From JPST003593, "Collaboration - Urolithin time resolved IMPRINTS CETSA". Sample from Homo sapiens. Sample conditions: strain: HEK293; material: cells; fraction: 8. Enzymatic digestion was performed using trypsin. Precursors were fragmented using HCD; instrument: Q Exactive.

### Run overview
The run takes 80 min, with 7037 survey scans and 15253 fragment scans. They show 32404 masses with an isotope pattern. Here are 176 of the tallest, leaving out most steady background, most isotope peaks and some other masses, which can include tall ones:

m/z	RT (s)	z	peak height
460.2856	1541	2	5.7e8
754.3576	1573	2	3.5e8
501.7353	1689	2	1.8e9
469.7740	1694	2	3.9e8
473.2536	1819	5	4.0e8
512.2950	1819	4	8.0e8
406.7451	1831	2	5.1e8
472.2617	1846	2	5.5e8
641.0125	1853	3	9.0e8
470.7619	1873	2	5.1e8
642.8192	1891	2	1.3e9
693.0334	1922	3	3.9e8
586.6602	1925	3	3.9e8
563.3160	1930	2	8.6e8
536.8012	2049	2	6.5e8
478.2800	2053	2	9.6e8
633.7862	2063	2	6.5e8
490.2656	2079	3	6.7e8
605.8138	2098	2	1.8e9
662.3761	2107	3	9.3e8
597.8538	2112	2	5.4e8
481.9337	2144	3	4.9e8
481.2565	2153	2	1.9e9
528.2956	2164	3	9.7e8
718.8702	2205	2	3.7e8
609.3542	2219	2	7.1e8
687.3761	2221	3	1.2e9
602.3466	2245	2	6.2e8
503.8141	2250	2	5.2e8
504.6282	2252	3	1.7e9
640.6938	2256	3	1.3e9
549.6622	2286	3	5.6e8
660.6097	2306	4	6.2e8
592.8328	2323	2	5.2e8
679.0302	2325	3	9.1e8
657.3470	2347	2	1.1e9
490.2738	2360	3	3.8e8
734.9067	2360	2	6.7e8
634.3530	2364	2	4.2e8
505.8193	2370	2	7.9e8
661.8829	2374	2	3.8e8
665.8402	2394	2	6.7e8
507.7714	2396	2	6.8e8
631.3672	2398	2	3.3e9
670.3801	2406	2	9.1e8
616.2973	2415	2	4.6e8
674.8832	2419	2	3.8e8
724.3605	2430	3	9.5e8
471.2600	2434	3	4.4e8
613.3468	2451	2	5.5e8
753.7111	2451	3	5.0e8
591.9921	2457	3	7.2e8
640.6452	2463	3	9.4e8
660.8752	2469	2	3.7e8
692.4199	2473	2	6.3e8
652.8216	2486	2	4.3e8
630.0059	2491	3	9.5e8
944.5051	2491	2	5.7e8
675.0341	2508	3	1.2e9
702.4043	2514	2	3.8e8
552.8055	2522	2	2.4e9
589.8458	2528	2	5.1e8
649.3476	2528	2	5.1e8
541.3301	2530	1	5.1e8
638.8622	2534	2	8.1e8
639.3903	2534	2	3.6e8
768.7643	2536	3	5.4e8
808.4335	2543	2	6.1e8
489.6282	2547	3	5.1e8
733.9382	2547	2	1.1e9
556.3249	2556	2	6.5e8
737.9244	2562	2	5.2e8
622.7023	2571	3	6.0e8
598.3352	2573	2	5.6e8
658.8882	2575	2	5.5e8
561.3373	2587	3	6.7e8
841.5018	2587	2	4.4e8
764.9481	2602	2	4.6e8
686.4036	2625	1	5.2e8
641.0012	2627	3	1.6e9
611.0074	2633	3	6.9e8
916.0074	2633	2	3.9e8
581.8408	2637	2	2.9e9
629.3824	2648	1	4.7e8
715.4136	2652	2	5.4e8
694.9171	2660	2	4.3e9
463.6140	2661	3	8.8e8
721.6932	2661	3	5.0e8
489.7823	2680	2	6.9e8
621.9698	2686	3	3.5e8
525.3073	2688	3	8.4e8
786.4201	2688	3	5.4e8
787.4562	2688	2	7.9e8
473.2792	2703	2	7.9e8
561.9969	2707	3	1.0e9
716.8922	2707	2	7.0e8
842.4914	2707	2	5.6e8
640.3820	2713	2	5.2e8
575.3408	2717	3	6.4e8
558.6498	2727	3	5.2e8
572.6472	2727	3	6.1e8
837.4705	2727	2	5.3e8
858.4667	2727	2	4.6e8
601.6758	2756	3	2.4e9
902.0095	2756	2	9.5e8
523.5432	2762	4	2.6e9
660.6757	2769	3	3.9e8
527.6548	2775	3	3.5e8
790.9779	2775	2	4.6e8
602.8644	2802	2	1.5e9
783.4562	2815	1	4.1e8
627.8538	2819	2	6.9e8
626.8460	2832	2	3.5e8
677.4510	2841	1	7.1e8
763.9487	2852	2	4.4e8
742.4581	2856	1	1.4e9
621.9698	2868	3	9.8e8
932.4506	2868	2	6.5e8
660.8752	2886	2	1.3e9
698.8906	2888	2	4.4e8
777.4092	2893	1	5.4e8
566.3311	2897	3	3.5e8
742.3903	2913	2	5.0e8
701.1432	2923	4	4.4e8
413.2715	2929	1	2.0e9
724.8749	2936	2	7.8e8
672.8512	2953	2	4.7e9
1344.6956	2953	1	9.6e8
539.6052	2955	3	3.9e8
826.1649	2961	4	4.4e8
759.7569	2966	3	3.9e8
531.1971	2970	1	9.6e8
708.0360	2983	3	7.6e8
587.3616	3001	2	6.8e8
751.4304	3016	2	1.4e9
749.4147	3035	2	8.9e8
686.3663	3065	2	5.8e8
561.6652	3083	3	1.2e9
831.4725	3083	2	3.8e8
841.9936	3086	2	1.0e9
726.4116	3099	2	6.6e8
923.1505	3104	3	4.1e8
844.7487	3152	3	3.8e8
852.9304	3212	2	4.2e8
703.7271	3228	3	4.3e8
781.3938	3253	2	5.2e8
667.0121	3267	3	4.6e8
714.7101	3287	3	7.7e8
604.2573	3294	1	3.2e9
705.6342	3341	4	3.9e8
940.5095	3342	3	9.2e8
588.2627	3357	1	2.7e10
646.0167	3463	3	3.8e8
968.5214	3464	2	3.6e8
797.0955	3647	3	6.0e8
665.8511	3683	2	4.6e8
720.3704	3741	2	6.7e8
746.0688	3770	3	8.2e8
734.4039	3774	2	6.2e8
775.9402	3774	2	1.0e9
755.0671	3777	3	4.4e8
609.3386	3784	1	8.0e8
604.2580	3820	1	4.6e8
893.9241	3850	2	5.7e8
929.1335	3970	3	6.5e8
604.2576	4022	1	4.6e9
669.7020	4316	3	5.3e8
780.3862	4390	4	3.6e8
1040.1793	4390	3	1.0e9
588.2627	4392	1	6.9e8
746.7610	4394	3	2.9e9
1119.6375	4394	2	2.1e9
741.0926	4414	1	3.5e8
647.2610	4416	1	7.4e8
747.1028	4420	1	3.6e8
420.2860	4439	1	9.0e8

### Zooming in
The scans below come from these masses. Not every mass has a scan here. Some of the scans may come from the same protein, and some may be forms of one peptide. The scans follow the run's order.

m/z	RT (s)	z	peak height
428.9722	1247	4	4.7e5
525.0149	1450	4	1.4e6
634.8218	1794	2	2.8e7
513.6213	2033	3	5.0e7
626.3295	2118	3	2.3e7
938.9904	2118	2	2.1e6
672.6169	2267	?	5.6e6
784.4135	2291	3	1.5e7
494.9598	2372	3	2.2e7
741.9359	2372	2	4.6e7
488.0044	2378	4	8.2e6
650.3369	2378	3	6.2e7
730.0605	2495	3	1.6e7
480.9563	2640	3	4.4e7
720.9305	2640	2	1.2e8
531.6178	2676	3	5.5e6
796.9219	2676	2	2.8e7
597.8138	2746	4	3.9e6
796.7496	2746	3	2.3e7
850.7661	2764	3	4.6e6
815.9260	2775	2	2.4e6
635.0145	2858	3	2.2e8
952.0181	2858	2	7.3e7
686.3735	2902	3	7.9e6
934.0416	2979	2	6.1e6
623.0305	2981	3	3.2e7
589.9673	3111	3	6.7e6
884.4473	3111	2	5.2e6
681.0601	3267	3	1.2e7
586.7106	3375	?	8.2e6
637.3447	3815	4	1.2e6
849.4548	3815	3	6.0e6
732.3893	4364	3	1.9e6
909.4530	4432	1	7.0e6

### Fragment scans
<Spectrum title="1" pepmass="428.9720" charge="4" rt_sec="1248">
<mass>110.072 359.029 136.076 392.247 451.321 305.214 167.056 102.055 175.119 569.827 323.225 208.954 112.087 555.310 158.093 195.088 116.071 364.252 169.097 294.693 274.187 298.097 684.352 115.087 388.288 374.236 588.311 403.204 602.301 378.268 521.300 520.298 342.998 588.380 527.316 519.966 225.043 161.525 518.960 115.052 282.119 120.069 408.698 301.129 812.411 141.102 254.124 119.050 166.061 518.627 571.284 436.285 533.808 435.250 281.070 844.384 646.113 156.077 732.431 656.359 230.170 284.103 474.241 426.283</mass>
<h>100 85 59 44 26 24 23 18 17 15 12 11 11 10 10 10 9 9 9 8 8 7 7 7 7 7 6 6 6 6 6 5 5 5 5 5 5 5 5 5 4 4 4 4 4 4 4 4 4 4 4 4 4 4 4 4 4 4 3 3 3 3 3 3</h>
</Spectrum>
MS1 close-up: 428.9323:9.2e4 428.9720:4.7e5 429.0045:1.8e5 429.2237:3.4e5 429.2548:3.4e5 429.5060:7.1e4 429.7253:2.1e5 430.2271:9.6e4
Marked peaks:
| m/z | ion |
|---|---|
| 102.055 | imm(E) |
| 110.072 | imm(H) |
| 136.076 | imm(Y) |
| 195.088 | internal HG |
| 282.119 | internal HGS |
| 294.693 | y2++ |
| 298.097 | internal C(cam)H |
| 305.214 | intact tag |
| 364.252 | a1+ |
| 392.247 | b1+ |
| 435.250 | y5++ |
| 451.321 | y1+ |
| 527.316 | a2+ |
| 555.310 | b2+ |
| 588.380 | y2+ |
| 656.359 | a3+ |
| 684.352 | b3+ |
| 732.431 | y4+ |
| 844.384 | b4+ |
Match: (tmtpro)-SYEC(cam)HGSHK(tmtpro)
Estimated confidence: 99%
Also possible: none
Source protein: Putative E3 ubiquitin-protein ligase UBR7 (UBR7, Q8N806)

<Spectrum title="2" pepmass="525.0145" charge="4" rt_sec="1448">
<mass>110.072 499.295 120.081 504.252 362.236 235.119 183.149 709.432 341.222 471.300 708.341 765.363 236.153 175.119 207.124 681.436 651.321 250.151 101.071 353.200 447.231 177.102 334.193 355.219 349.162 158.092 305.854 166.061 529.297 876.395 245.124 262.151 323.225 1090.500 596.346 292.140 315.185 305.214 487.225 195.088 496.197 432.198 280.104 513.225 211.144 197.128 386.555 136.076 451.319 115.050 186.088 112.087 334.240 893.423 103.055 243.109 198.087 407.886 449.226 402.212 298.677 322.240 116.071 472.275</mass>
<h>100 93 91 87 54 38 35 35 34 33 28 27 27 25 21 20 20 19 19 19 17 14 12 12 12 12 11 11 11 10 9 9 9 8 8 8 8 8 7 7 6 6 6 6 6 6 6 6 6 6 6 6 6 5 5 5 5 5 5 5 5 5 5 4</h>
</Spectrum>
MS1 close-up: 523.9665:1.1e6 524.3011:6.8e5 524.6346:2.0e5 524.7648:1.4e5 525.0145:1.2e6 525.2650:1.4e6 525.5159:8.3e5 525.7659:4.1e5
Marked peaks:
| m/z | ion |
|---|---|
| 101.071 | imm(Q) |
| 110.072 | imm(H) |
| 112.087 | imm(R-NH3) |
| 115.050 | internal GG |
| 120.081 | imm(F) |
| 158.092 | y1-NH3+ |
| 175.119 | y1+ |
| 183.149 | internal PI-CO |
| 186.088 | internal QG |
| 195.088 | internal HG |
| 207.124 | internal HP-CO |
| 211.144 | internal PI |
| 235.119 | internal HP |
| 243.109 | internal QGG |
| 245.124 | y2-NH3+ |
| 250.151 | b2++ |
| 262.151 | y2+ |
| 292.140 | internal PHG |
| 298.677 | b3++ |
| 305.214 | intact tag |
| 315.185 | b6+++ |
| 334.193 | b7+++ |
| 334.240 | a1+ |
| 349.162 | internal PHGG |
| 353.200 | b8+++ |
| 355.219 | b4++ |
| 362.236 | b1+ |
| 402.212 | b9+++ |
| 447.231 | y4+ |
| 471.300 | a2+ |
| 472.275 | b6++ |
| 487.225 | y5-NH3+ |
| 496.197 | internal PHGGM(ox) |
| 499.295 | b2+ |
| 504.252 | y5+ |
| 529.297 | b8++ |
| 596.346 | b3+ |
| 651.321 | y6+ |
| 681.436 | a4+ |
| 708.341 | y7+ |
| 709.432 | b4+ |
| 765.363 | y8+ |
| 876.395 | y9-NH3+ |
| 893.423 | y9+ |
| 1090.500 | y12-CH4SO+ |
Match: (tmtpro)-GHPIPHGGM(ox)QGGFGGQSR
Estimated confidence: 99%
Also possible: none
Source protein: Scaffold attachment factor B1 (SAFB, Q15424)

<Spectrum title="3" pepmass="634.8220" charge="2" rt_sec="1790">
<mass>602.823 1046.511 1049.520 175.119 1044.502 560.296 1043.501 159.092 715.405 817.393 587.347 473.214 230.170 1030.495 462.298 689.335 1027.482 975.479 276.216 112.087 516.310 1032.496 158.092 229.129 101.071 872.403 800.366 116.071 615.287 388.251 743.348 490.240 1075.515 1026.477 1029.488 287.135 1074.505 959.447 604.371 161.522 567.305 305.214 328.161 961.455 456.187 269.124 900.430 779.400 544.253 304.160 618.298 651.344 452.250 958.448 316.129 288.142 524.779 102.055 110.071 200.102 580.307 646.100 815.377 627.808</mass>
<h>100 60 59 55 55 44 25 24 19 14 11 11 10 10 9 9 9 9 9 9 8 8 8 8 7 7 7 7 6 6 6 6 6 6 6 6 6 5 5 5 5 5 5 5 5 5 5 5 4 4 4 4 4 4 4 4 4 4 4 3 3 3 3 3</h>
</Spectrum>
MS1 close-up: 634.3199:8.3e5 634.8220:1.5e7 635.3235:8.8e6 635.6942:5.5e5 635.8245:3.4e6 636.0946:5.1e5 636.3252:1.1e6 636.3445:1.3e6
Marked peaks:
| m/z | ion |
|---|---|
| 101.071 | imm(Q) |
| 102.055 | imm(E) |
| 112.087 | imm(R-NH3) |
| 158.092 | y1-NH3+ |
| 159.092 | imm(W) |
| 175.119 | y1+ |
| 287.135 | y2-NH3+ |
| 304.160 | y2+ |
| 305.214 | intact tag |
| 328.161 | internal QAQ |
| 452.250 | b1+ |
| 473.214 | y3-NH3+ |
| 490.240 | y3+ |
| 516.310 | b2-CH4SO+ |
| 580.307 | b2+ |
| 587.347 | b3-CH4SO+ |
| 602.823 | parent-CH4SO++ |
| 618.298 | y4+ |
| 651.344 | b3+ |
| 689.335 | y5+ |
| 715.405 | b4-CH4SO+ |
| 779.400 | b4+ |
| 800.366 | y6-NH3+ |
| 817.393 | y6+ |
Match: (tmtpro)-M(ox)QAQWER
Estimated confidence: 99%
Also possible: none
Source protein: Scaffold attachment factor B1 (SAFB, Q15424)

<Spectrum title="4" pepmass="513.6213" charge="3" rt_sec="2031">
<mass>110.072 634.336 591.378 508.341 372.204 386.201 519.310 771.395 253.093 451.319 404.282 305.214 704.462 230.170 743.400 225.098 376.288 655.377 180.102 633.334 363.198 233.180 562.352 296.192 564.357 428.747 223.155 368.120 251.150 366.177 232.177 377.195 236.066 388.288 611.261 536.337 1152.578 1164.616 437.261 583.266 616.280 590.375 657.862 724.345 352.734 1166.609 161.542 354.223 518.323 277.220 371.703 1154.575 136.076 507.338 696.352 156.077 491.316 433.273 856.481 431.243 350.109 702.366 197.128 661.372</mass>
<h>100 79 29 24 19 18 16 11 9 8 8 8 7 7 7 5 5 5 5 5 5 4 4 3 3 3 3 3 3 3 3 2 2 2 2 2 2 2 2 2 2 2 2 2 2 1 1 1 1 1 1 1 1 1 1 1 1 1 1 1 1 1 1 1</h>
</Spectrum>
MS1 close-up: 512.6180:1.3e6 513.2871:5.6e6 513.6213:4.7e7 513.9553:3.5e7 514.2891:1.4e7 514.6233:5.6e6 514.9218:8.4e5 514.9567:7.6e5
Marked peaks:
| m/z | ion |
|---|---|
| 110.072 | imm(H) |
| 223.155 | internal HL-CO |
| 225.098 | internal DH-CO |
| 251.150 | internal HL |
| 253.093 | internal DH |
| 305.214 | intact tag |
| 366.177 | internal DHL |
| 368.120 | internal DDH |
| 376.288 | a1+ |
| 377.195 | b4-H2O++ |
| 386.201 | b4++ |
| 404.282 | b1+ |
| 451.319 | y1+ |
| 491.316 | a2+ |
| 508.341 | y2+ |
| 519.310 | b2+ |
| 591.378 | y3-CH4SO+ |
| 634.336 | b3+ |
| 655.377 | y3+ |
| 704.462 | y4-CH4SO+ |
| 743.400 | a4+ |
| 771.395 | b4+ |
Match: (tmtpro)-VDDHLM(ox)GK(tmtpro)
Estimated confidence: 99%
Also possible: none
Source protein: Luc7-like protein 3 (LUC7L3, O95232)

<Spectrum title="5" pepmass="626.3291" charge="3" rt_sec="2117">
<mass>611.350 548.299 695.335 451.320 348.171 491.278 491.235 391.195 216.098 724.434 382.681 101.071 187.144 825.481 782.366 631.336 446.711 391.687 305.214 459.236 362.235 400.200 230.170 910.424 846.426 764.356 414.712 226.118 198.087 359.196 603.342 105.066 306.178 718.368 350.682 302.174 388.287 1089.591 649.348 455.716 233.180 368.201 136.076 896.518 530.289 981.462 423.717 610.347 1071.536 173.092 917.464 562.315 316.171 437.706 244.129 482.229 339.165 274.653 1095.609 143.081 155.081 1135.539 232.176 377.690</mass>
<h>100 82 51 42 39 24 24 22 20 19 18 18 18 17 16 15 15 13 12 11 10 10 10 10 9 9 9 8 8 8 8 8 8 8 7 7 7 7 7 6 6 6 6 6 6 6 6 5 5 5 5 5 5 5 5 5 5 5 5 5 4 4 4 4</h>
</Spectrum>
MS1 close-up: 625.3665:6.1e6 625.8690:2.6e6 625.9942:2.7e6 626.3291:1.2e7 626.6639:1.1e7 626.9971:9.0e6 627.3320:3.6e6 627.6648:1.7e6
Marked peaks:
| m/z | ion |
|---|---|
| 101.071 | imm(Q) |
| 143.081 | internal AA |
| 155.081 | internal AT-H2O |
| 173.092 | internal AT |
| 198.087 | internal SQ-H2O |
| 216.098 | internal SQ |
| 226.118 | internal AAT-H2O |
| 244.129 | internal AAT |
| 305.214 | intact tag |
| 306.178 | y2++ |
| 362.235 | b1+ |
| 451.320 | y1+ |
| 491.278 | b2+ |
| 530.289 | b3-H2O+ |
| 548.299 | b3+ |
| 611.350 | y2+ |
| 631.336 | b4-CH4SO+ |
| 695.335 | b4+ |
| 718.368 | b5-CH4SO+ |
| 724.434 | y3+ |
| 764.356 | b5-H2O+ |
| 782.366 | b5+ |
| 825.481 | y4+ |
| 846.426 | b6-CH4SO+ |
| 896.518 | y5+ |
| 910.424 | b6+ |
| 917.464 | b7-CH4SO+ |
| 981.462 | b7+ |
| 1095.609 | y7+ |
| 1135.539 | b9-H2O+ |
Match: (tmtpro)-GEGM(ox)SQAATIC(cam)K(tmtpro)
Estimated confidence: 99%
Also possible: none
Source protein: Fumarylacetoacetase (FAH, P16930)

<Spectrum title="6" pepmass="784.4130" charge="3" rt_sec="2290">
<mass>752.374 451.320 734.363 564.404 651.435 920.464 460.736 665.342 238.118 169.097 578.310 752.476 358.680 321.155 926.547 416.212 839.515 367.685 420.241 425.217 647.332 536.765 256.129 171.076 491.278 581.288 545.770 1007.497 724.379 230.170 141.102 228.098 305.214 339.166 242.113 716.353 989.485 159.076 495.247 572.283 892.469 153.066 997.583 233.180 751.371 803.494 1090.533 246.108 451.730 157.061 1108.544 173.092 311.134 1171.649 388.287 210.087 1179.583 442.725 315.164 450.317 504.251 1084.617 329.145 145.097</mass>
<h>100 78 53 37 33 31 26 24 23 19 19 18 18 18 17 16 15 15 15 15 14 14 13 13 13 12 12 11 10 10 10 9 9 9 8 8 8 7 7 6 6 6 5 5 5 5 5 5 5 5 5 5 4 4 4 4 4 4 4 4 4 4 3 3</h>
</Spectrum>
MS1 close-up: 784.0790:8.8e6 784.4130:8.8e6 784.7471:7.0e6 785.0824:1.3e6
Marked peaks:
| m/z | ion |
|---|---|
| 141.102 | internal PA-CO |
| 145.097 | internal TA-CO |
| 159.076 | internal AS |
| 169.097 | internal PA |
| 173.092 | internal TA |
| 228.098 | internal ASS-H2O |
| 238.118 | internal SPA-H2O |
| 246.108 | internal ASS |
| 256.129 | internal SPA |
| 305.214 | intact tag |
| 420.241 | b1+ |
| 451.320 | y1+ |
| 491.278 | b2+ |
| 564.404 | y2+ |
| 578.310 | b3+ |
| 647.332 | b4-H2O+ |
| 651.435 | y3+ |
| 665.342 | b4+ |
| 724.379 | a5+ |
| 734.363 | b5-H2O+ |
| 752.374 | b5+ |
| 752.476 | y4+ |
| 839.515 | y5+ |
| 892.469 | a7+ |
| 920.464 | b7+ |
| 926.547 | y6+ |
| 989.485 | b8-H2O+ |
| 997.583 | y7+ |
| 1007.497 | b8+ |
| 1084.617 | y8+ |
| 1090.533 | b9-H2O+ |
| 1108.544 | b9+ |
| 1171.649 | y9+ |
| 1179.583 | b10+ |
Match: (tmtpro)-DASSSPASTASSASSTSLK(tmtpro) with an M+1 precursor
Estimated confidence: 99%
Also possible: none
Source protein: Transducin-like enhancer protein 1 (TLE1, Q04724)

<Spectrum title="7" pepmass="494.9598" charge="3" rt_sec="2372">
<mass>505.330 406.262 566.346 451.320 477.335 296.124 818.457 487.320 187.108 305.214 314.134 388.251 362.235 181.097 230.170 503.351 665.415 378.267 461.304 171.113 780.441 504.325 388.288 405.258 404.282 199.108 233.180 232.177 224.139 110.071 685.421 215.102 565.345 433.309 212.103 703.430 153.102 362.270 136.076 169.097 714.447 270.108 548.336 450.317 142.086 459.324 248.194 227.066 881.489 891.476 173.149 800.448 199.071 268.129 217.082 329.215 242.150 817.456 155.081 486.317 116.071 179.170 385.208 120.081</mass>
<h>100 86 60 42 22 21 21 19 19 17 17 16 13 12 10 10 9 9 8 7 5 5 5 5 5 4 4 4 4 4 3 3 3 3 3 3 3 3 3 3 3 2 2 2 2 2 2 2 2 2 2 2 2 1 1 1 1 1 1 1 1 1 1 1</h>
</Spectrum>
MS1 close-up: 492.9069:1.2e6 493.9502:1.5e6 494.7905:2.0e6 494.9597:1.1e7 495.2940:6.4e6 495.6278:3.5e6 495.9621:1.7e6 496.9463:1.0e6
Marked peaks:
| m/z | ion |
|---|---|
| 171.113 | internal PT-CO |
| 181.097 | internal PT-H2O |
| 187.108 | internal DV-CO |
| 199.071 | internal TD-H2O |
| 199.108 | internal PT |
| 215.102 | internal DV |
| 217.082 | internal TD |
| 296.124 | internal PTD-H2O |
| 305.214 | intact tag |
| 314.134 | internal PTD |
| 378.267 | a1+ |
| 406.262 | b1+ |
| 433.309 | y1-H2O+ |
| 451.320 | y1+ |
| 477.335 | a2+ |
| 487.320 | b2-H2O+ |
| 505.330 | b2+ |
| 548.336 | y2-H2O+ |
| 566.346 | y2+ |
| 665.415 | y3+ |
| 685.421 | b4-H2O+ |
| 703.430 | b4+ |
| 780.441 | y4+ |
| 800.448 | b5-H2O+ |
| 818.457 | b5+ |
| 881.489 | y5+ |
Match: (tmtpro)-TVPTDVDK(tmtpro)
Estimated confidence: 99%
Also possible: none
Source protein: Inorganic pyrophosphatase (PPA1, Q15181)

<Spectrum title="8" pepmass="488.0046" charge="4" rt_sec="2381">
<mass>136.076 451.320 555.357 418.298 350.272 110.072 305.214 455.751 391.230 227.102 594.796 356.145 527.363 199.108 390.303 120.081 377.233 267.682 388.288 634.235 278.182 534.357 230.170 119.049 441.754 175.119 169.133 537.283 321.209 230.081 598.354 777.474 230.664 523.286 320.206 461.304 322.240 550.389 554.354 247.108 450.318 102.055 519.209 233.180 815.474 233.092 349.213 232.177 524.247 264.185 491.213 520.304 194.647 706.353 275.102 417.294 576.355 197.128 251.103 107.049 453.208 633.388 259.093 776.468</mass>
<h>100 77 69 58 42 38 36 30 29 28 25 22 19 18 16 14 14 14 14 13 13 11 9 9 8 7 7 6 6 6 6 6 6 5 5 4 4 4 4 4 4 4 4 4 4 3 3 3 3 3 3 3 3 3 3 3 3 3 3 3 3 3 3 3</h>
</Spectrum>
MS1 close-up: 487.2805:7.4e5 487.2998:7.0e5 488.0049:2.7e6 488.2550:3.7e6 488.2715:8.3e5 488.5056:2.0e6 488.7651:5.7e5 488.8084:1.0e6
Marked peaks:
| m/z | ion |
|---|---|
| 102.055 | imm(E) |
| 110.072 | imm(H) |
| 136.076 | imm(Y) |
| 199.108 | internal PE-CO |
| 227.102 | internal PE |
| 259.093 | internal EE |
| 278.182 | b2++ |
| 305.214 | intact tag |
| 356.145 | internal PEE |
| 390.303 | a1+ |
| 391.230 | b4++ |
| 418.298 | b1+ |
| 451.320 | y1+ |
| 455.751 | b5++ |
| 519.209 | internal PEEY |
| 527.363 | a2+ |
| 534.357 | y2-CH4SO+ |
| 537.283 | b6++ |
| 555.357 | b2+ |
| 594.796 | b7++ |
| 598.354 | y2+ |
| 634.235 | internal PEEYD |
Match: (tmtpro)-LHPEEYDYM(ox)K(tmtpro)
Estimated confidence: 99%
Also possible: none
Source protein: Calumenin (CALU, O43852)

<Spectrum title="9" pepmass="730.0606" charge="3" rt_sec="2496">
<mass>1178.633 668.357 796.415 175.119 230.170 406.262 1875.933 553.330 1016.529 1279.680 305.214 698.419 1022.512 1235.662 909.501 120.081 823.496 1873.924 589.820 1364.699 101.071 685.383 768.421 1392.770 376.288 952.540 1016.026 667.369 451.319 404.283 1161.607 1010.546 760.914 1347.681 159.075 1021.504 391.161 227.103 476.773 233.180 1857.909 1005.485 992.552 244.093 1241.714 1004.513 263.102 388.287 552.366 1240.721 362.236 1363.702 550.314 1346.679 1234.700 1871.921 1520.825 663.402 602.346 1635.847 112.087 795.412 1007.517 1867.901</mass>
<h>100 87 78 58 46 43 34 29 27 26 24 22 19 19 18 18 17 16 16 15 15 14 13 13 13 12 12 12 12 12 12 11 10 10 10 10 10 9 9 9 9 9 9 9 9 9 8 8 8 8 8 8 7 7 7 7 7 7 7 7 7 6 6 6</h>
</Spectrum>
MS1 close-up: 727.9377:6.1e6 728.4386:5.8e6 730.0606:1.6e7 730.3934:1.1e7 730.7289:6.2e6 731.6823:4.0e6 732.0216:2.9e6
Marked peaks:
| m/z | ion |
|---|---|
| 101.071 | imm(Q) |
| 112.087 | imm(R-NH3) |
| 120.081 | imm(F) |
| 175.119 | y1+ |
| 227.103 | internal PE |
| 244.093 | internal DQ |
| 263.102 | internal FD |
| 305.214 | intact tag |
| 391.161 | internal FDQ |
| 406.262 | b1+ |
| 476.773 | y5++ |
| 553.330 | b2+ |
| 589.820 | y7++ |
| 668.357 | b3+ |
| 760.914 | y10++ |
| 768.421 | a4+ |
| 796.415 | b4+ |
| 823.496 | y4+ |
| 909.501 | b5+ |
| 952.540 | y5+ |
| 1010.546 | b6+ |
| 1161.607 | y7-NH3+ |
| 1178.633 | y7+ |
| 1279.680 | y8+ |
| 1347.681 | b9-H2O+ |
| 1392.770 | y9+ |
| 1520.825 | y10+ |
| 1635.847 | y11+ |
Match: (tmtpro)-TFDQLTPEESK(tmtpro)ER
Estimated confidence: 99%
Also possible: none
Source protein: Calumenin (CALU, O43852)

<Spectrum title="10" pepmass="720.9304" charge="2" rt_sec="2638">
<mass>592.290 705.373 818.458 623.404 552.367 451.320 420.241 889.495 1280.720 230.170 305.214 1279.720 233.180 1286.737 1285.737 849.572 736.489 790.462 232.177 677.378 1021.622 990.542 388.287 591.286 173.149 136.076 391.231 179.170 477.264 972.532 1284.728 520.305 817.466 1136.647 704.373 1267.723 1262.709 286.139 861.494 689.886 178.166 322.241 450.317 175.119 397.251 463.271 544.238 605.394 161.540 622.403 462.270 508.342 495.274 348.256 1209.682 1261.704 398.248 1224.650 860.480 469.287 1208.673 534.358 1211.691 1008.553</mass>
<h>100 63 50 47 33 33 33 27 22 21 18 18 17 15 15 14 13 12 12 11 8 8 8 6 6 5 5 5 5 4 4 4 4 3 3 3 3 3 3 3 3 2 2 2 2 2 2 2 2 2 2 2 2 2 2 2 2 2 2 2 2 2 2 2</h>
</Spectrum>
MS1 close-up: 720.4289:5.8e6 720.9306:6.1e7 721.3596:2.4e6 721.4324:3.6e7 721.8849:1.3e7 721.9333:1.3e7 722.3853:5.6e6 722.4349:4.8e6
Marked peaks:
| m/z | ion |
|---|---|
| 286.139 | internal GDL |
| 305.214 | intact tag |
| 420.241 | b1+ |
| 451.320 | y1+ |
| 477.264 | b2+ |
| 534.358 | y2-H2O+ |
| 552.367 | y2+ |
| 592.290 | b3+ |
| 605.394 | y3-H2O+ |
| 623.404 | y3+ |
| 677.378 | a4+ |
| 705.373 | b4+ |
| 736.489 | y4+ |
| 790.462 | a5+ |
| 818.458 | b5+ |
| 849.572 | y5+ |
| 889.495 | b6+ |
| 972.532 | b7-H2O+ |
| 990.542 | b7+ |
| 1021.622 | y7+ |
Match: (tmtpro)-DGDLIATK(tmtpro)
Estimated confidence: 99%
Also possible: none
Source protein: Calumenin (CALU, O43852)

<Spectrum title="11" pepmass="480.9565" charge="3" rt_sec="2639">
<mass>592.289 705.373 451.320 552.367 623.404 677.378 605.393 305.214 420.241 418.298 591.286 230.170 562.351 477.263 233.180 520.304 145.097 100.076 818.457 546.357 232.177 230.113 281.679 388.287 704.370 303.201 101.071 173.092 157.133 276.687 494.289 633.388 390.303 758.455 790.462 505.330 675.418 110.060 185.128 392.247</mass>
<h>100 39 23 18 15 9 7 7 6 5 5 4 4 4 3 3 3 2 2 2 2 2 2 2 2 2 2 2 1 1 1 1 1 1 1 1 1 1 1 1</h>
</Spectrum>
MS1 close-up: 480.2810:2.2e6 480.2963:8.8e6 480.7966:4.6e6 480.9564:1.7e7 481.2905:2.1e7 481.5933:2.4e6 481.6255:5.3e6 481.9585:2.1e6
The same neutral mass as scan 10, at another charge and at about the same time. The peaks in common include that scan's b1+, b2+, b3+, b4+, b5+, y1+, y2+ and y3+.
Marked peaks:
| m/z | ion |
|---|---|
| 145.097 | internal AT-CO |
| 157.133 | internal IA-CO |
| 173.092 | internal AT |
| 185.128 | internal IA |
| 276.687 | y2++ |
| 303.201 | y3-H2O++ |
| 305.214 | intact tag |
| 392.247 | a1+ |
| 420.241 | b1+ |
| 451.320 | y1+ |
| 477.263 | b2+ |
| 552.367 | y2+ |
| 592.289 | b3+ |
| 605.393 | y3-H2O+ |
| 623.404 | y3+ |
| 677.378 | a4+ |
| 705.373 | b4+ |
| 790.462 | a5+ |
| 818.457 | b5+ |
Match: (tmtpro)-DGDLIATK(tmtpro)
Estimated confidence: 99%
Also possible: none
Source protein: Calumenin (CALU, O43852)

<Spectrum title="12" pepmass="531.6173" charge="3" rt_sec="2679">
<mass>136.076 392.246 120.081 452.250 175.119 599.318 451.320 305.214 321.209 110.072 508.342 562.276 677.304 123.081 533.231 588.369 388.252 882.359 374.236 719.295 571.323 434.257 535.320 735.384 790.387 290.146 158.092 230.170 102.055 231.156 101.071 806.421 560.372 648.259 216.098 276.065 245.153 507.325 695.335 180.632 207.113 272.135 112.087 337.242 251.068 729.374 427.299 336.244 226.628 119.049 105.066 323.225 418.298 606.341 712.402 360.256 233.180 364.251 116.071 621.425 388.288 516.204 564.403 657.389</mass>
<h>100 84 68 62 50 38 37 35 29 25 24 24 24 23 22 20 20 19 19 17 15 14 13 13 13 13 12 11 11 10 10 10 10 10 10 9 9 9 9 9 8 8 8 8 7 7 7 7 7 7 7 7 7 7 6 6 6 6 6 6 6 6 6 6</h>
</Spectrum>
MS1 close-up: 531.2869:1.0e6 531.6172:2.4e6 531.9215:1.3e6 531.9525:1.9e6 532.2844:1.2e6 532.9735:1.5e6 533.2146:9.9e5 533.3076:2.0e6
Marked peaks:
| m/z | ion |
|---|---|
| 101.071 | imm(Q) |
| 112.087 | imm(R-NH3) |
| 158.092 | y1-NH3+ |
| 175.119 | y1+ |
| 272.135 | y2-NH3+ |
| 305.214 | intact tag |
| 364.251 | a1+ |
| 392.246 | b1+ |
| 560.372 | a3+ |
| 562.276 | y4+ |
| 588.369 | b3+ |
| 657.389 | b4-H2O+ |
| 677.304 | y5+ |
| 790.387 | y6+ |
Match: (tmtpro)-SPVSQLDC(cam)LNR
Estimated confidence: 99%
Also possible: none
Source protein: Transducin-like enhancer protein 1 (TLE1, Q04724) (or a close relative)
Probable co-eluting peptide: (tmtpro)-ETAEAYLGK(tmtpro) [z=3] - y1+ 451.320, y2+ 508.342, b3+ 606.341, y3+ 621.425, b4+ 735.384, b5+ 806.421

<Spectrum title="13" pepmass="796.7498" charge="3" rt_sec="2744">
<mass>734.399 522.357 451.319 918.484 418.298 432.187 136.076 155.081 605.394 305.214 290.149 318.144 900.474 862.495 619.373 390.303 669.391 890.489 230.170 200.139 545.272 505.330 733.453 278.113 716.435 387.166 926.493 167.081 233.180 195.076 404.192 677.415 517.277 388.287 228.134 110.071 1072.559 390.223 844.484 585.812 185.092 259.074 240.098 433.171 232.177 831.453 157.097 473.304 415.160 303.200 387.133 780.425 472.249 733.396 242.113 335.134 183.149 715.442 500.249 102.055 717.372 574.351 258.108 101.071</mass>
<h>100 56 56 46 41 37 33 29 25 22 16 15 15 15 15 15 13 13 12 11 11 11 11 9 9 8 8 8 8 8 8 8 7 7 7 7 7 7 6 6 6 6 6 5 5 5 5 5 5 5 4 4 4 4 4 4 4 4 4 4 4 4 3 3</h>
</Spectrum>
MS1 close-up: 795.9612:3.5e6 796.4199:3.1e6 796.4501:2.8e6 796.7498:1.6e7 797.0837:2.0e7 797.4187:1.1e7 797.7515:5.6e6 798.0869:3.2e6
Marked peaks:
| m/z | ion |
|---|---|
| 101.071 | imm(Q) |
| 102.055 | imm(E) |
| 136.076 | imm(Y) |
| 155.081 | internal PG |
| 157.097 | internal PS-CO |
| 167.081 | internal PS-H2O |
| 185.092 | internal PS |
| 200.139 | internal NI-CO |
| 228.134 | internal NI |
| 240.098 | internal EQ-H2O |
| 242.113 | internal SPG |
| 258.108 | internal EQ |
| 278.113 | internal YN |
| 305.214 | intact tag |
| 318.144 | internal PGY |
| 335.134 | internal GYN |
| 390.303 | a1+ |
| 418.298 | b1+ |
| 432.187 | internal PGYN |
| 451.319 | y1+ |
| 505.330 | b2+ |
| 522.357 | y2+ |
| 545.272 | internal PGYNI |
| 605.394 | y3-CH4SO+ |
| 619.373 | b3+ |
| 669.391 | y3+ |
| 717.372 | b4-NH3+ |
| 733.453 | y4-CH4SO+ |
| 734.399 | b4+ |
| 780.425 | y4-NH3+ |
| 831.453 | b5+ |
| 862.495 | y5-CH4SO+ |
| 890.489 | a6+ |
| 900.474 | b6-H2O+ |
| 918.484 | b6+ |
| 926.493 | y5+ |
| 1072.559 | b8+ |
Match: (tmtpro)-ISNDPSPGYNIEQM(ox)AK(tmtpro)
Estimated confidence: 99%
Also possible: none
Source protein: tRNA N6-adenosine threonylcarbamoyltransferase (OSGEP, Q9NPF4)

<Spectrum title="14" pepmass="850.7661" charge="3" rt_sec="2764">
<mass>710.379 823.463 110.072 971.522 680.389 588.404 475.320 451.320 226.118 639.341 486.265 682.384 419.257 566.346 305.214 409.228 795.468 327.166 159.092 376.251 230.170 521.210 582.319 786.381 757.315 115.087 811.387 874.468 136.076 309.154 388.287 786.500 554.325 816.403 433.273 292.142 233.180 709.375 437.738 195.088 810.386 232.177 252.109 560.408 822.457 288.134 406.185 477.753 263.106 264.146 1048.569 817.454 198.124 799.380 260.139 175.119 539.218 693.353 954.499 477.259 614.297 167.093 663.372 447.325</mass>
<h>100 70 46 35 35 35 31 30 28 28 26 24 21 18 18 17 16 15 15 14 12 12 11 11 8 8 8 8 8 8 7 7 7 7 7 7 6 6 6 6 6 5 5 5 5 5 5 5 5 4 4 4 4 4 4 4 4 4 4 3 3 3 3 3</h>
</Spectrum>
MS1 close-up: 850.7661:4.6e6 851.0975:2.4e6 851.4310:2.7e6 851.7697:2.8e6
Marked peaks:
| m/z | ion |
|---|---|
| 110.072 | imm(H) |
| 136.076 | imm(Y) |
| 159.092 | imm(W) |
| 167.093 | internal GH-CO |
| 195.088 | internal GH |
| 198.124 | internal PQ-CO |
| 226.118 | internal PQ |
| 252.109 | internal HN |
| 260.139 | internal TW-CO |
| 288.134 | internal TW |
| 292.142 | internal PGH |
| 305.214 | intact tag |
| 309.154 | internal PQT-H2O |
| 327.166 | internal PQT |
| 406.185 | internal PGHN |
| 409.228 | y4++ |
| 419.257 | b1+ |
| 437.738 | y5++ |
| 451.320 | y1+ |
| 477.259 | y6-H2O++ |
| 477.753 | y6-NH3++ |
| 486.265 | y6++ |
| 521.210 | internal PGHND |
| 554.325 | a2+ |
| 566.346 | y2+ |
| 582.319 | b2+ |
| 639.341 | b3+ |
| 680.389 | y3+ |
| 682.384 | a4+ |
| 693.353 | b4-NH3+ |
| 710.379 | b4+ |
| 757.315 | internal PQTWED |
| 795.468 | a5+ |
| 817.454 | y4+ |
| 823.463 | b5+ |
| 874.468 | y5+ |
| 954.499 | y6-NH3+ |
| 971.522 | y6+ |
| 1048.569 | b7+ |
Match: (tmtpro)-NYGAIPQTWEDPGHNDK(tmtpro)
Estimated confidence: 99%
Also possible: none
Source protein: Inorganic pyrophosphatase (PPA1, Q15181)

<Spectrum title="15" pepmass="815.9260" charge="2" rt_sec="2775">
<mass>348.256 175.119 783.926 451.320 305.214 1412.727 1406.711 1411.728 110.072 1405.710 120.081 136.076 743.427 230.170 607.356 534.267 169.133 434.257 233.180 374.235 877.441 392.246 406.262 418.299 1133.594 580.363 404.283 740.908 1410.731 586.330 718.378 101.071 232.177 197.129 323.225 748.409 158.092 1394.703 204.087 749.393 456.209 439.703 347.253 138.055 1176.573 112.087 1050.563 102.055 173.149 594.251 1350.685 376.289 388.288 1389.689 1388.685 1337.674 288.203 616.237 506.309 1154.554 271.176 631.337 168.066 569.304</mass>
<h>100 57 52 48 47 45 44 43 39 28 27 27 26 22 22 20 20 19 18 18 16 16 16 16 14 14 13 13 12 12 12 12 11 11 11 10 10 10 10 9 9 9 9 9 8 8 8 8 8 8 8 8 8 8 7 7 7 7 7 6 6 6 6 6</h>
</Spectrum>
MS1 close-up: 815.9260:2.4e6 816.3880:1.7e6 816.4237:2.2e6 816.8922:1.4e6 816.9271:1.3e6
Marked peaks:
| m/z | ion |
|---|---|
| 102.055 | imm(E) |
| 112.087 | imm(R-NH3) |
| 120.081 | imm(F) |
| 158.092 | y1-NH3+ |
| 175.119 | y1+ |
| 271.176 | y2-NH3+ |
| 288.203 | y2+ |
| 305.214 | intact tag |
| 406.262 | a1+ |
| 434.257 | b1+ |
| 506.309 | y4+ |
| 607.356 | y5+ |
| 631.337 | b3-CH4SO+ |
| 783.926 | parent-CH4SO++ |
| 877.441 | b5-H2O+ |
| 1050.563 | y9+ |
| 1133.594 | y10-CH4SO+ |
Match: (tmtpro)-EM(ox)NLSETAFIR
Estimated confidence: 99%
Also possible: none
Source protein: Phenazine biosynthesis-like domain-containing protein (PBLD, P30039)

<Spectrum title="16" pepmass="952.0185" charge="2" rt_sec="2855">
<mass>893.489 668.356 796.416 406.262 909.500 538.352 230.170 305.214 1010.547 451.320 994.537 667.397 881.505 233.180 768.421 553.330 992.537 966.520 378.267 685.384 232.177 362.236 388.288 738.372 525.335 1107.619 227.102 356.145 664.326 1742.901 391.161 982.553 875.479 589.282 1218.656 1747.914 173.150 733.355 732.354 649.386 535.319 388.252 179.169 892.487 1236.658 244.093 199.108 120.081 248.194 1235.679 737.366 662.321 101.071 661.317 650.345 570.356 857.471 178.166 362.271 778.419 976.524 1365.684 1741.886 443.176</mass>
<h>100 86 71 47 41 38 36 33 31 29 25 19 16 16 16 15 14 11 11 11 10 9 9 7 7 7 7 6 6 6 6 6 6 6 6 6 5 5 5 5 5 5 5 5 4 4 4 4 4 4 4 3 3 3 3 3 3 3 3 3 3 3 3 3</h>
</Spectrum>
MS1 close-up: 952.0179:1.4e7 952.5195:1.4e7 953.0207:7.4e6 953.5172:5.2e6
Against scan 9, this peptide measures about 285.14 Da lighter. The peaks in common include that scan's b1+, b2+, b3+, b4+, b5+ and b6+. Moved by the same mass: that scan's y4+ to 538.352 (y2+ here), y5+ to 667.397 (y3+ here), y7+ to 893.489 (y5+ here), y8+ to 994.537 (y6+ here), y10+ to 1235.679 (y8+ here).
Marked peaks:
| m/z | ion |
|---|---|
| 101.071 | imm(Q) |
| 120.081 | imm(F) |
| 199.108 | internal TP |
| 227.102 | internal PE |
| 244.093 | internal DQ |
| 305.214 | intact tag |
| 356.145 | internal PEE |
| 378.267 | a1+ |
| 391.161 | internal FDQ |
| 406.262 | b1+ |
| 443.176 | internal PEES |
| 451.320 | y1+ |
| 525.335 | a2+ |
| 535.319 | b2-H2O+ |
| 538.352 | y2+ |
| 553.330 | b2+ |
| 649.386 | y3-H2O+ |
| 650.345 | b3-H2O+ |
| 667.397 | y3+ |
| 668.356 | b3+ |
| 768.421 | a4+ |
| 796.416 | b4+ |
| 875.479 | y5-H2O+ |
| 881.505 | a5+ |
| 893.489 | y5+ |
| 909.500 | b5+ |
| 976.524 | y6-H2O+ |
| 982.553 | a6+ |
| 992.537 | b6-H2O+ |
| 994.537 | y6+ |
| 1010.547 | b6+ |
| 1235.679 | y8+ |
| 1365.684 | b9+ |
Match: (tmtpro)-TFDQLTPEESK(tmtpro)
Estimated confidence: 99%
Also possible: none
Source protein: Calumenin (CALU, O43852)

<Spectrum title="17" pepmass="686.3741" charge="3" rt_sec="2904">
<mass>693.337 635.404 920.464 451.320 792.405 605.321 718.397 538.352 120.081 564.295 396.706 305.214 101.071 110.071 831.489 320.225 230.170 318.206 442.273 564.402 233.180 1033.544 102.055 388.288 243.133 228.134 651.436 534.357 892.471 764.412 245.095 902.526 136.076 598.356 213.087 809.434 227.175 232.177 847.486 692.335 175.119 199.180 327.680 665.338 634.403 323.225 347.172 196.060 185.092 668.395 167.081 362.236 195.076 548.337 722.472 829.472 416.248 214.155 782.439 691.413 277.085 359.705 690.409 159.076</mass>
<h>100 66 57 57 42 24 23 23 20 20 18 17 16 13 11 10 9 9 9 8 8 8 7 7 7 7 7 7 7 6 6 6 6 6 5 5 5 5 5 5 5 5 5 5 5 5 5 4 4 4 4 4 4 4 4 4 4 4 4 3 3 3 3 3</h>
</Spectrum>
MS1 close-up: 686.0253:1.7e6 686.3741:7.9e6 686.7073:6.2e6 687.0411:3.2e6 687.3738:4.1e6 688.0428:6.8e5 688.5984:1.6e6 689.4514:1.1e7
Marked peaks:
| m/z | ion |
|---|---|
| 101.071 | imm(Q) |
| 102.055 | imm(E) |
| 167.081 | internal PS-H2O |
| 185.092 | internal PS |
| 199.180 | internal IL-CO |
| 227.175 | internal IL |
| 228.134 | internal VQ |
| 243.133 | internal LE |
| 245.095 | internal M(ox)P |
| 277.085 | internal EM(ox) |
| 305.214 | intact tag |
| 318.206 | y3++ |
| 362.236 | b1+ |
| 451.320 | y1+ |
| 538.352 | y2+ |
| 564.295 | b3+ |
| 635.404 | y3+ |
| 665.338 | a4+ |
| 693.337 | b4+ |
| 764.412 | a5+ |
| 782.439 | y4+ |
| 792.405 | b5+ |
| 847.486 | y5-CH4SO+ |
| 892.471 | a6+ |
| 920.464 | b6+ |
| 1033.544 | b7+ |
Match: (tmtpro)-GSDEVQILEM(ox)PSK(tmtpro)
Estimated confidence: 99%
Also possible: none
Source protein: Guanine nucleotide-binding protein subunit beta-like protein 1 (GNB1L, Q9BYB4)
Probable co-eluting peptide: (tmtpro)-DGQLIATGSADASIK(tmtpro) [z=3] - y2+ 564.402, b3+ 605.321, y3+ 651.436, y4+ 722.472, b5+ 831.489, b6+ 902.526

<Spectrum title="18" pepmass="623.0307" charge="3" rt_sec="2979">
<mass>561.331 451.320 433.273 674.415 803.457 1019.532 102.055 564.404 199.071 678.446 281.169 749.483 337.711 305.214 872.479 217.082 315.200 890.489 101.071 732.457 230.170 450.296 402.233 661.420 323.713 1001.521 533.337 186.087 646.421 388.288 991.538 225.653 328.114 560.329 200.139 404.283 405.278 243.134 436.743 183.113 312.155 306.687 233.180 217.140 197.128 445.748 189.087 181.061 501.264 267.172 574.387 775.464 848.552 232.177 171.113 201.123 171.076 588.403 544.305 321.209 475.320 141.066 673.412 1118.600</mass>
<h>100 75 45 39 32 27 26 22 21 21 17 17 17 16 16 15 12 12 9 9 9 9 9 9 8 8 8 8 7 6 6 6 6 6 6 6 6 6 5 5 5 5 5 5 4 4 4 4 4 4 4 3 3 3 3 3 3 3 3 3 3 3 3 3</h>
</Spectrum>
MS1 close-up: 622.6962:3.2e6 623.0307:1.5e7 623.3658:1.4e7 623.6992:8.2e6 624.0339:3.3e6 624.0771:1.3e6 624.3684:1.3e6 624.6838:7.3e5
Marked peaks:
| m/z | ion |
|---|---|
| 101.071 | imm(Q) |
| 102.055 | imm(E) |
| 171.113 | internal VA |
| 186.087 | internal AN |
| 189.087 | internal ES-CO |
| 199.071 | internal ES-H2O |
| 217.082 | internal ES |
| 243.134 | internal IE |
| 305.214 | intact tag |
| 405.278 | a1+ |
| 433.273 | b1+ |
| 451.320 | y1+ |
| 533.337 | a2+ |
| 544.305 | b2-NH3+ |
| 561.331 | b2+ |
| 564.404 | y2+ |
| 646.421 | a3+ |
| 661.420 | y3-NH3+ |
| 674.415 | b3+ |
| 678.446 | y3+ |
| 732.457 | y4-NH3+ |
| 749.483 | y4+ |
| 775.464 | a4+ |
| 803.457 | b4+ |
| 848.552 | y5+ |
| 872.479 | b5-H2O+ |
| 890.489 | b5+ |
| 991.538 | a6+ |
| 1001.521 | b6-H2O+ |
| 1019.532 | b6+ |
| 1118.600 | b7+ |
Match: (tmtpro)-QQIESEVANLK(tmtpro)
Estimated confidence: 99%
Also possible: none
Source protein: COP9 signalosome complex subunit 7a (COPS7A, Q9UBW8)

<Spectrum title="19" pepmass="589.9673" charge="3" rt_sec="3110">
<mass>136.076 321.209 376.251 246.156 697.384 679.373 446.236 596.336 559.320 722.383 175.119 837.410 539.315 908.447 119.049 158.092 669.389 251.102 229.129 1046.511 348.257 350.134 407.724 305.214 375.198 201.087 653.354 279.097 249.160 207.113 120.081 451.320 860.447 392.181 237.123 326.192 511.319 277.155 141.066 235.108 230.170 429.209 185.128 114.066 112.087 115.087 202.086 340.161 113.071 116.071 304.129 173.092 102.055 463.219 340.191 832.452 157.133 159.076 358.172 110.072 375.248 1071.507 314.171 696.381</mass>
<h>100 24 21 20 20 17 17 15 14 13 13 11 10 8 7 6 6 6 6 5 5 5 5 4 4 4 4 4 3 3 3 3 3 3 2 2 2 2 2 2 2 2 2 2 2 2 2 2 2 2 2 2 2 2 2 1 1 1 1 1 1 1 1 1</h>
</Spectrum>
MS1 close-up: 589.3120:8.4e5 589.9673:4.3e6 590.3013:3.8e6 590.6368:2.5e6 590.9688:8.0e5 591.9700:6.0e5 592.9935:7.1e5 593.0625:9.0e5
Marked peaks:
| m/z | ion |
|---|---|
| 102.055 | imm(E) |
| 112.087 | imm(R-NH3) |
| 136.076 | imm(Y) |
| 141.066 | internal GT-H2O |
| 157.133 | internal LA-CO |
| 158.092 | y1-NH3+ |
| 159.076 | internal GT |
| 173.092 | internal AE-CO |
| 175.119 | y1+ |
| 185.128 | internal LA |
| 201.087 | internal AE |
| 207.113 | internal YA-CO |
| 229.129 | y2-NH3+ |
| 235.108 | internal YA |
| 246.156 | y2+ |
| 249.160 | internal YL-CO |
| 251.102 | internal DY-CO |
| 277.155 | internal YL |
| 279.097 | internal DY |
| 305.214 | intact tag |
| 314.171 | internal LAE |
| 348.257 | a1+ |
| 350.134 | internal YAD |
| 358.172 | y3-NH3+ |
| 375.198 | y3+ |
| 376.251 | b1+ |
| 392.181 | internal DYL |
| 429.209 | y4-NH3+ |
| 446.236 | y4+ |
| 463.219 | internal ADYL |
| 511.319 | a2+ |
| 539.315 | b2+ |
| 559.320 | y5+ |
| 596.336 | b3+ |
| 669.389 | a4+ |
| 679.373 | b4-H2O+ |
| 697.384 | b4+ |
| 722.383 | y6+ |
| 832.452 | a5+ |
| 837.410 | y7+ |
| 860.447 | b5+ |
| 908.447 | y8+ |
| 1046.511 | b7+ |
| 1071.507 | y9+ |
Match: (tmtpro)-AYGTYADYLAEAR
Estimated confidence: 99%
Also possible: none
Source protein: COP9 signalosome complex subunit 7a (COPS7A, Q9UBW8)

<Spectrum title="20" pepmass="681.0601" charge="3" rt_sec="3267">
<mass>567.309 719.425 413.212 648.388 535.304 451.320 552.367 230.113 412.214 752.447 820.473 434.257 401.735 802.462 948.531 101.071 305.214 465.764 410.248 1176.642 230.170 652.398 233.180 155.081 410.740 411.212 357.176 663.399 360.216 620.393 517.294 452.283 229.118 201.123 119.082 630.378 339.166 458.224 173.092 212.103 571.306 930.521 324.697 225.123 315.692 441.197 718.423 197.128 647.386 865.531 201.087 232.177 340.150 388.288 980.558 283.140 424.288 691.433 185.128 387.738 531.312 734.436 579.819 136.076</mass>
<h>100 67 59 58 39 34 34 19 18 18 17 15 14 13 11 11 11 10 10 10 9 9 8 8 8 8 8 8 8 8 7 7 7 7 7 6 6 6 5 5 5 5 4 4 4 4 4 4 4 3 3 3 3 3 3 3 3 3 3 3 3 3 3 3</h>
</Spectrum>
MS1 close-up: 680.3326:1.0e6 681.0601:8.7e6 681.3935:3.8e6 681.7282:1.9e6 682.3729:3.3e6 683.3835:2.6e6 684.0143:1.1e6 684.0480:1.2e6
Marked peaks:
| m/z | ion |
|---|---|
| 101.071 | imm(Q) |
| 155.081 | internal AT-H2O |
| 173.092 | internal AT |
| 185.128 | internal LA |
| 201.087 | internal AE |
| 201.123 | internal LD-CO |
| 212.103 | internal TQ-H2O |
| 229.118 | internal LD |
| 230.113 | internal TQ |
| 305.214 | intact tag |
| 357.176 | internal QLD |
| 434.257 | b1+ |
| 451.320 | y1+ |
| 458.224 | internal TQLD |
| 517.294 | b2-H2O+ |
| 535.304 | b2+ |
| 552.367 | y2+ |
| 620.393 | a3+ |
| 630.378 | b3-H2O+ |
| 648.388 | b3+ |
| 663.399 | y3-H2O+ |
| 691.433 | a4+ |
| 719.425 | b4+ |
| 734.436 | y4-H2O+ |
| 752.447 | y4+ |
| 802.462 | b5-H2O+ |
| 820.473 | b5+ |
| 865.531 | y5+ |
| 930.521 | b6-H2O+ |
| 948.531 | b6+ |
| 980.558 | y6+ |
| 1176.642 | b8+ |
Match: (tmtpro)-ETLATQLDLAETK(tmtpro)
Estimated confidence: 99%
Also possible: none
Source protein: Rho-associated protein kinase 1 (ROCK1, Q13464)

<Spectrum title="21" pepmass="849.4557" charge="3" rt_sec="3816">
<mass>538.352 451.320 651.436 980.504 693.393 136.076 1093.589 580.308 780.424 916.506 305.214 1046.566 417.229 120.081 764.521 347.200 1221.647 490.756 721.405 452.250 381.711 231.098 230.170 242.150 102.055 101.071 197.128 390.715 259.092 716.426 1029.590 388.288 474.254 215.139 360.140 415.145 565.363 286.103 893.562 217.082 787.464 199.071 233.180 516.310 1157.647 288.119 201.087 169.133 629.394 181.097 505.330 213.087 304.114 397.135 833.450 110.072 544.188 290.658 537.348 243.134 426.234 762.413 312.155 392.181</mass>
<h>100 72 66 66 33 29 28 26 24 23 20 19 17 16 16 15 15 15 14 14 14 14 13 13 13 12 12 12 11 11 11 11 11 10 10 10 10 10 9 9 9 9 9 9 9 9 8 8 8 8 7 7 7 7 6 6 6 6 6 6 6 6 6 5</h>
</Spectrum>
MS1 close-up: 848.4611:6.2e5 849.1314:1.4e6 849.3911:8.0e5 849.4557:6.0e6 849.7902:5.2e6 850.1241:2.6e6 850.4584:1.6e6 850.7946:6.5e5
Marked peaks:
| m/z | ion |
|---|---|
| 101.071 | imm(Q) |
| 102.055 | imm(E) |
| 199.071 | internal DT-H2O |
| 201.087 | internal AE |
| 213.087 | internal TE-H2O |
| 215.139 | internal EL-CO |
| 217.082 | internal DT |
| 231.098 | internal TE |
| 242.150 | internal QL |
| 243.134 | internal EL |
| 259.092 | internal EE |
| 286.103 | internal SDT-H2O |
| 288.119 | internal SAE |
| 304.114 | internal SDT |
| 305.214 | intact tag |
| 360.140 | internal TEE |
| 451.320 | y1+ |
| 452.250 | b1+ |
| 516.310 | b2-CH4SO+ |
| 538.352 | y2+ |
| 580.308 | b2+ |
| 629.394 | b3-CH4SO+ |
| 651.436 | y3+ |
| 693.393 | b3+ |
| 716.426 | b4-CH4SO+ |
| 762.413 | b4-H2O+ |
| 764.521 | y4+ |
| 780.424 | b4+ |
| 787.464 | b5-CH4SO+ |
| 833.450 | b5-H2O+ |
| 893.562 | y5+ |
| 916.506 | b6-CH4SO+ |
| 980.504 | b6+ |
| 1029.590 | b7-CH4SO+ |
| 1093.589 | b7+ |
| 1157.647 | b8-CH4SO+ |
| 1221.647 | b8+ |
Match: (tmtpro)-M(ox)QLSAELQSDTEEILSK(tmtpro)
Estimated confidence: 99%
Also possible: none
Source protein: U5 small nuclear ribonucleoprotein 200 kDa helicase (SNRNP200, O75643)

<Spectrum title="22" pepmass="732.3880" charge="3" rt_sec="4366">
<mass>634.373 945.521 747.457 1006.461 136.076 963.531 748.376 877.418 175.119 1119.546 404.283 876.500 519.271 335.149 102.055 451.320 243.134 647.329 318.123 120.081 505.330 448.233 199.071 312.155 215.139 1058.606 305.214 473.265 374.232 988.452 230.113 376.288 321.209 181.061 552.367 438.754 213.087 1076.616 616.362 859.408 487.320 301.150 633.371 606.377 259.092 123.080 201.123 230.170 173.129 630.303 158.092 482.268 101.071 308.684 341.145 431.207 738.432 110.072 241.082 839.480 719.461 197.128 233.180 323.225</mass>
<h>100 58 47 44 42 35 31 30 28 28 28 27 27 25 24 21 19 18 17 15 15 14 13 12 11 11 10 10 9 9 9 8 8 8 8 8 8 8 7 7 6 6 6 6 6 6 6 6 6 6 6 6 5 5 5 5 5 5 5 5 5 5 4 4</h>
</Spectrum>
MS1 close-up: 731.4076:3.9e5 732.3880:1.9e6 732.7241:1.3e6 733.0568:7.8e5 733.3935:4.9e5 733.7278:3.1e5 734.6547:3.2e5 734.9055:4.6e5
Marked peaks:
| m/z | ion |
|---|---|
| 101.071 | imm(Q) |
| 102.055 | imm(E) |
| 158.092 | y1-NH3+ |
| 173.129 | internal SL-CO |
| 175.119 | y1+ |
| 201.123 | internal SL |
| 215.139 | internal EL-CO |
| 230.113 | internal TQ |
| 241.082 | internal EE-H2O |
| 243.134 | internal EL |
| 259.092 | internal EE |
| 301.150 | internal TQA |
| 305.214 | intact tag |
| 318.123 | y2-NH3+ |
| 335.149 | y2+ |
| 376.288 | a1+ |
| 404.283 | b1+ |
| 431.207 | y3-NH3+ |
| 448.233 | y3+ |
| 487.320 | b2-H2O+ |
| 505.330 | b2+ |
| 519.271 | y4+ |
| 606.377 | a3+ |
| 616.362 | b3-H2O+ |
| 630.303 | y5-NH3+ |
| 634.373 | b3+ |
| 647.329 | y5+ |
| 719.461 | a4+ |
| 747.457 | b4+ |
| 748.376 | y6+ |
| 859.408 | y7-H2O+ |
| 876.500 | b5+ |
| 877.418 | y7+ |
| 945.521 | b6-H2O+ |
| 963.531 | b6+ |
| 988.452 | y8-H2O+ |
| 1006.461 | y8+ |
| 1058.606 | b7-H2O+ |
| 1076.616 | b7+ |
| 1119.546 | y9+ |
Match: (tmtpro)-VTELESLLEETQAIC(cam)R
Estimated confidence: 99%
Also possible: none
Source protein: Centrosomal protein of 85 kDa (CEP85, Q6P2H3)

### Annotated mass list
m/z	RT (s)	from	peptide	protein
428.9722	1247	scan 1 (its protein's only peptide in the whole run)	(tmtpro)-SYEC(cam)HGSHK(tmtpro)	UBR7 (rests on one peptide)
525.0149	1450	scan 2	(tmtpro)-GHPIPHGGM(ox)QGGFGGQSR	SAFB
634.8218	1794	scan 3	(tmtpro)-M(ox)QAQWER	SAFB
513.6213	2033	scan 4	(tmtpro)-VDDHLM(ox)GK(tmtpro)	LUC7L3
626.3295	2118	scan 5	(tmtpro)-GEGM(ox)SQAATIC(cam)K(tmtpro)	FAH
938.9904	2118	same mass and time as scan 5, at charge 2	(tmtpro)-GEGM(ox)SQAATIC(cam)K(tmtpro)	FAH
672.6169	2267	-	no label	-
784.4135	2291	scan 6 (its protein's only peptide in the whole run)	(tmtpro)-DASSSPASTASSASSTSLK(tmtpro) with an M+1 precursor	TLE1 (rests on one peptide)
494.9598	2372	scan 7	(tmtpro)-TVPTDVDK(tmtpro)	PPA1
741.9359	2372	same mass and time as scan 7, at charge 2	(tmtpro)-TVPTDVDK(tmtpro)	PPA1
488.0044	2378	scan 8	(tmtpro)-LHPEEYDYM(ox)K(tmtpro)	CALU
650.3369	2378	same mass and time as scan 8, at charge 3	(tmtpro)-LHPEEYDYM(ox)K(tmtpro)	CALU
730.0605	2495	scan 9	(tmtpro)-TFDQLTPEESK(tmtpro)ER	CALU
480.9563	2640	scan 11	(tmtpro)-DGDLIATK(tmtpro)	CALU
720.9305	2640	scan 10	(tmtpro)-DGDLIATK(tmtpro)	CALU
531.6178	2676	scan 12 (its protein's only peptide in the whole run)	(tmtpro)-SPVSQLDC(cam)LNR	TLE1 (or a close relative) (rests on one peptide)
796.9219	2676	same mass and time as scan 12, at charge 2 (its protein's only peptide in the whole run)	(tmtpro)-SPVSQLDC(cam)LNR	TLE1 (or a close relative) (rests on one peptide)
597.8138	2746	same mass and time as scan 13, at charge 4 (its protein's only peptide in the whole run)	(tmtpro)-ISNDPSPGYNIEQM(ox)AK(tmtpro)	OSGEP (rests on one peptide)
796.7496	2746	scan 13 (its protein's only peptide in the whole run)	(tmtpro)-ISNDPSPGYNIEQM(ox)AK(tmtpro)	OSGEP (rests on one peptide)
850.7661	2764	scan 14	(tmtpro)-NYGAIPQTWEDPGHNDK(tmtpro)	PPA1
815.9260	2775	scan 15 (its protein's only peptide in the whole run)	(tmtpro)-EM(ox)NLSETAFIR	PBLD (rests on one peptide)
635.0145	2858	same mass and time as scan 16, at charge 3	(tmtpro)-TFDQLTPEESK(tmtpro)	CALU
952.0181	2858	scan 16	(tmtpro)-TFDQLTPEESK(tmtpro)	CALU
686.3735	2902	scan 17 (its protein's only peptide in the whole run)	(tmtpro)-GSDEVQILEM(ox)PSK(tmtpro)	GNB1L (rests on one peptide)
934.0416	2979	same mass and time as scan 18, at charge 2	(tmtpro)-QQIESEVANLK(tmtpro)	COPS7A
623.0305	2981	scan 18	(tmtpro)-QQIESEVANLK(tmtpro)	COPS7A
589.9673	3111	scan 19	(tmtpro)-AYGTYADYLAEAR	COPS7A
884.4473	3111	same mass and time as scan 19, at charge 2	(tmtpro)-AYGTYADYLAEAR	COPS7A
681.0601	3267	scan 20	(tmtpro)-ETLATQLDLAETK(tmtpro)	ROCK1
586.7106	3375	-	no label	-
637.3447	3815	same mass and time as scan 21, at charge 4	(tmtpro)-M(ox)QLSAELQSDTEEILSK(tmtpro)	SNRNP200
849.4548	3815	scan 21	(tmtpro)-M(ox)QLSAELQSDTEEILSK(tmtpro)	SNRNP200
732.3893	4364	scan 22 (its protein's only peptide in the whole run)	(tmtpro)-VTELESLLEETQAIC(cam)R	CEP85 (rests on one peptide)
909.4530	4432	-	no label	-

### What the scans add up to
- Scans 2 and 3: 2 peptides of Scaffold attachment factor B1 (SAFB, Q15424). These scans cover residues 633-639 and 885-902 of its 915 residues.
- Scans 6 and 12: 2 peptides of Transducin-like enhancer protein 1 (TLE1, Q04724). These scans cover residues 282-300 and 519-529 of its 770 residues. 1 of the peptides could also come from a close relative.
- Scans 7 and 14: 2 peptides of Inorganic pyrophosphatase (PPA1, Q15181). These scans cover residues 93-109 and 275-282 of its 289 residues.
- Scans 8, 9, 10, 11 and 16: 4 peptides of Calumenin (CALU, O43852). These scans cover residues 60-72, 166-173 and 180-189 of its 315 residues.
- Scans 18 and 19: 2 peptides of COP9 signalosome complex subunit 7a (COPS7A, Q9UBW8). These scans cover residues 71-83 and 207-217 of its 275 residues.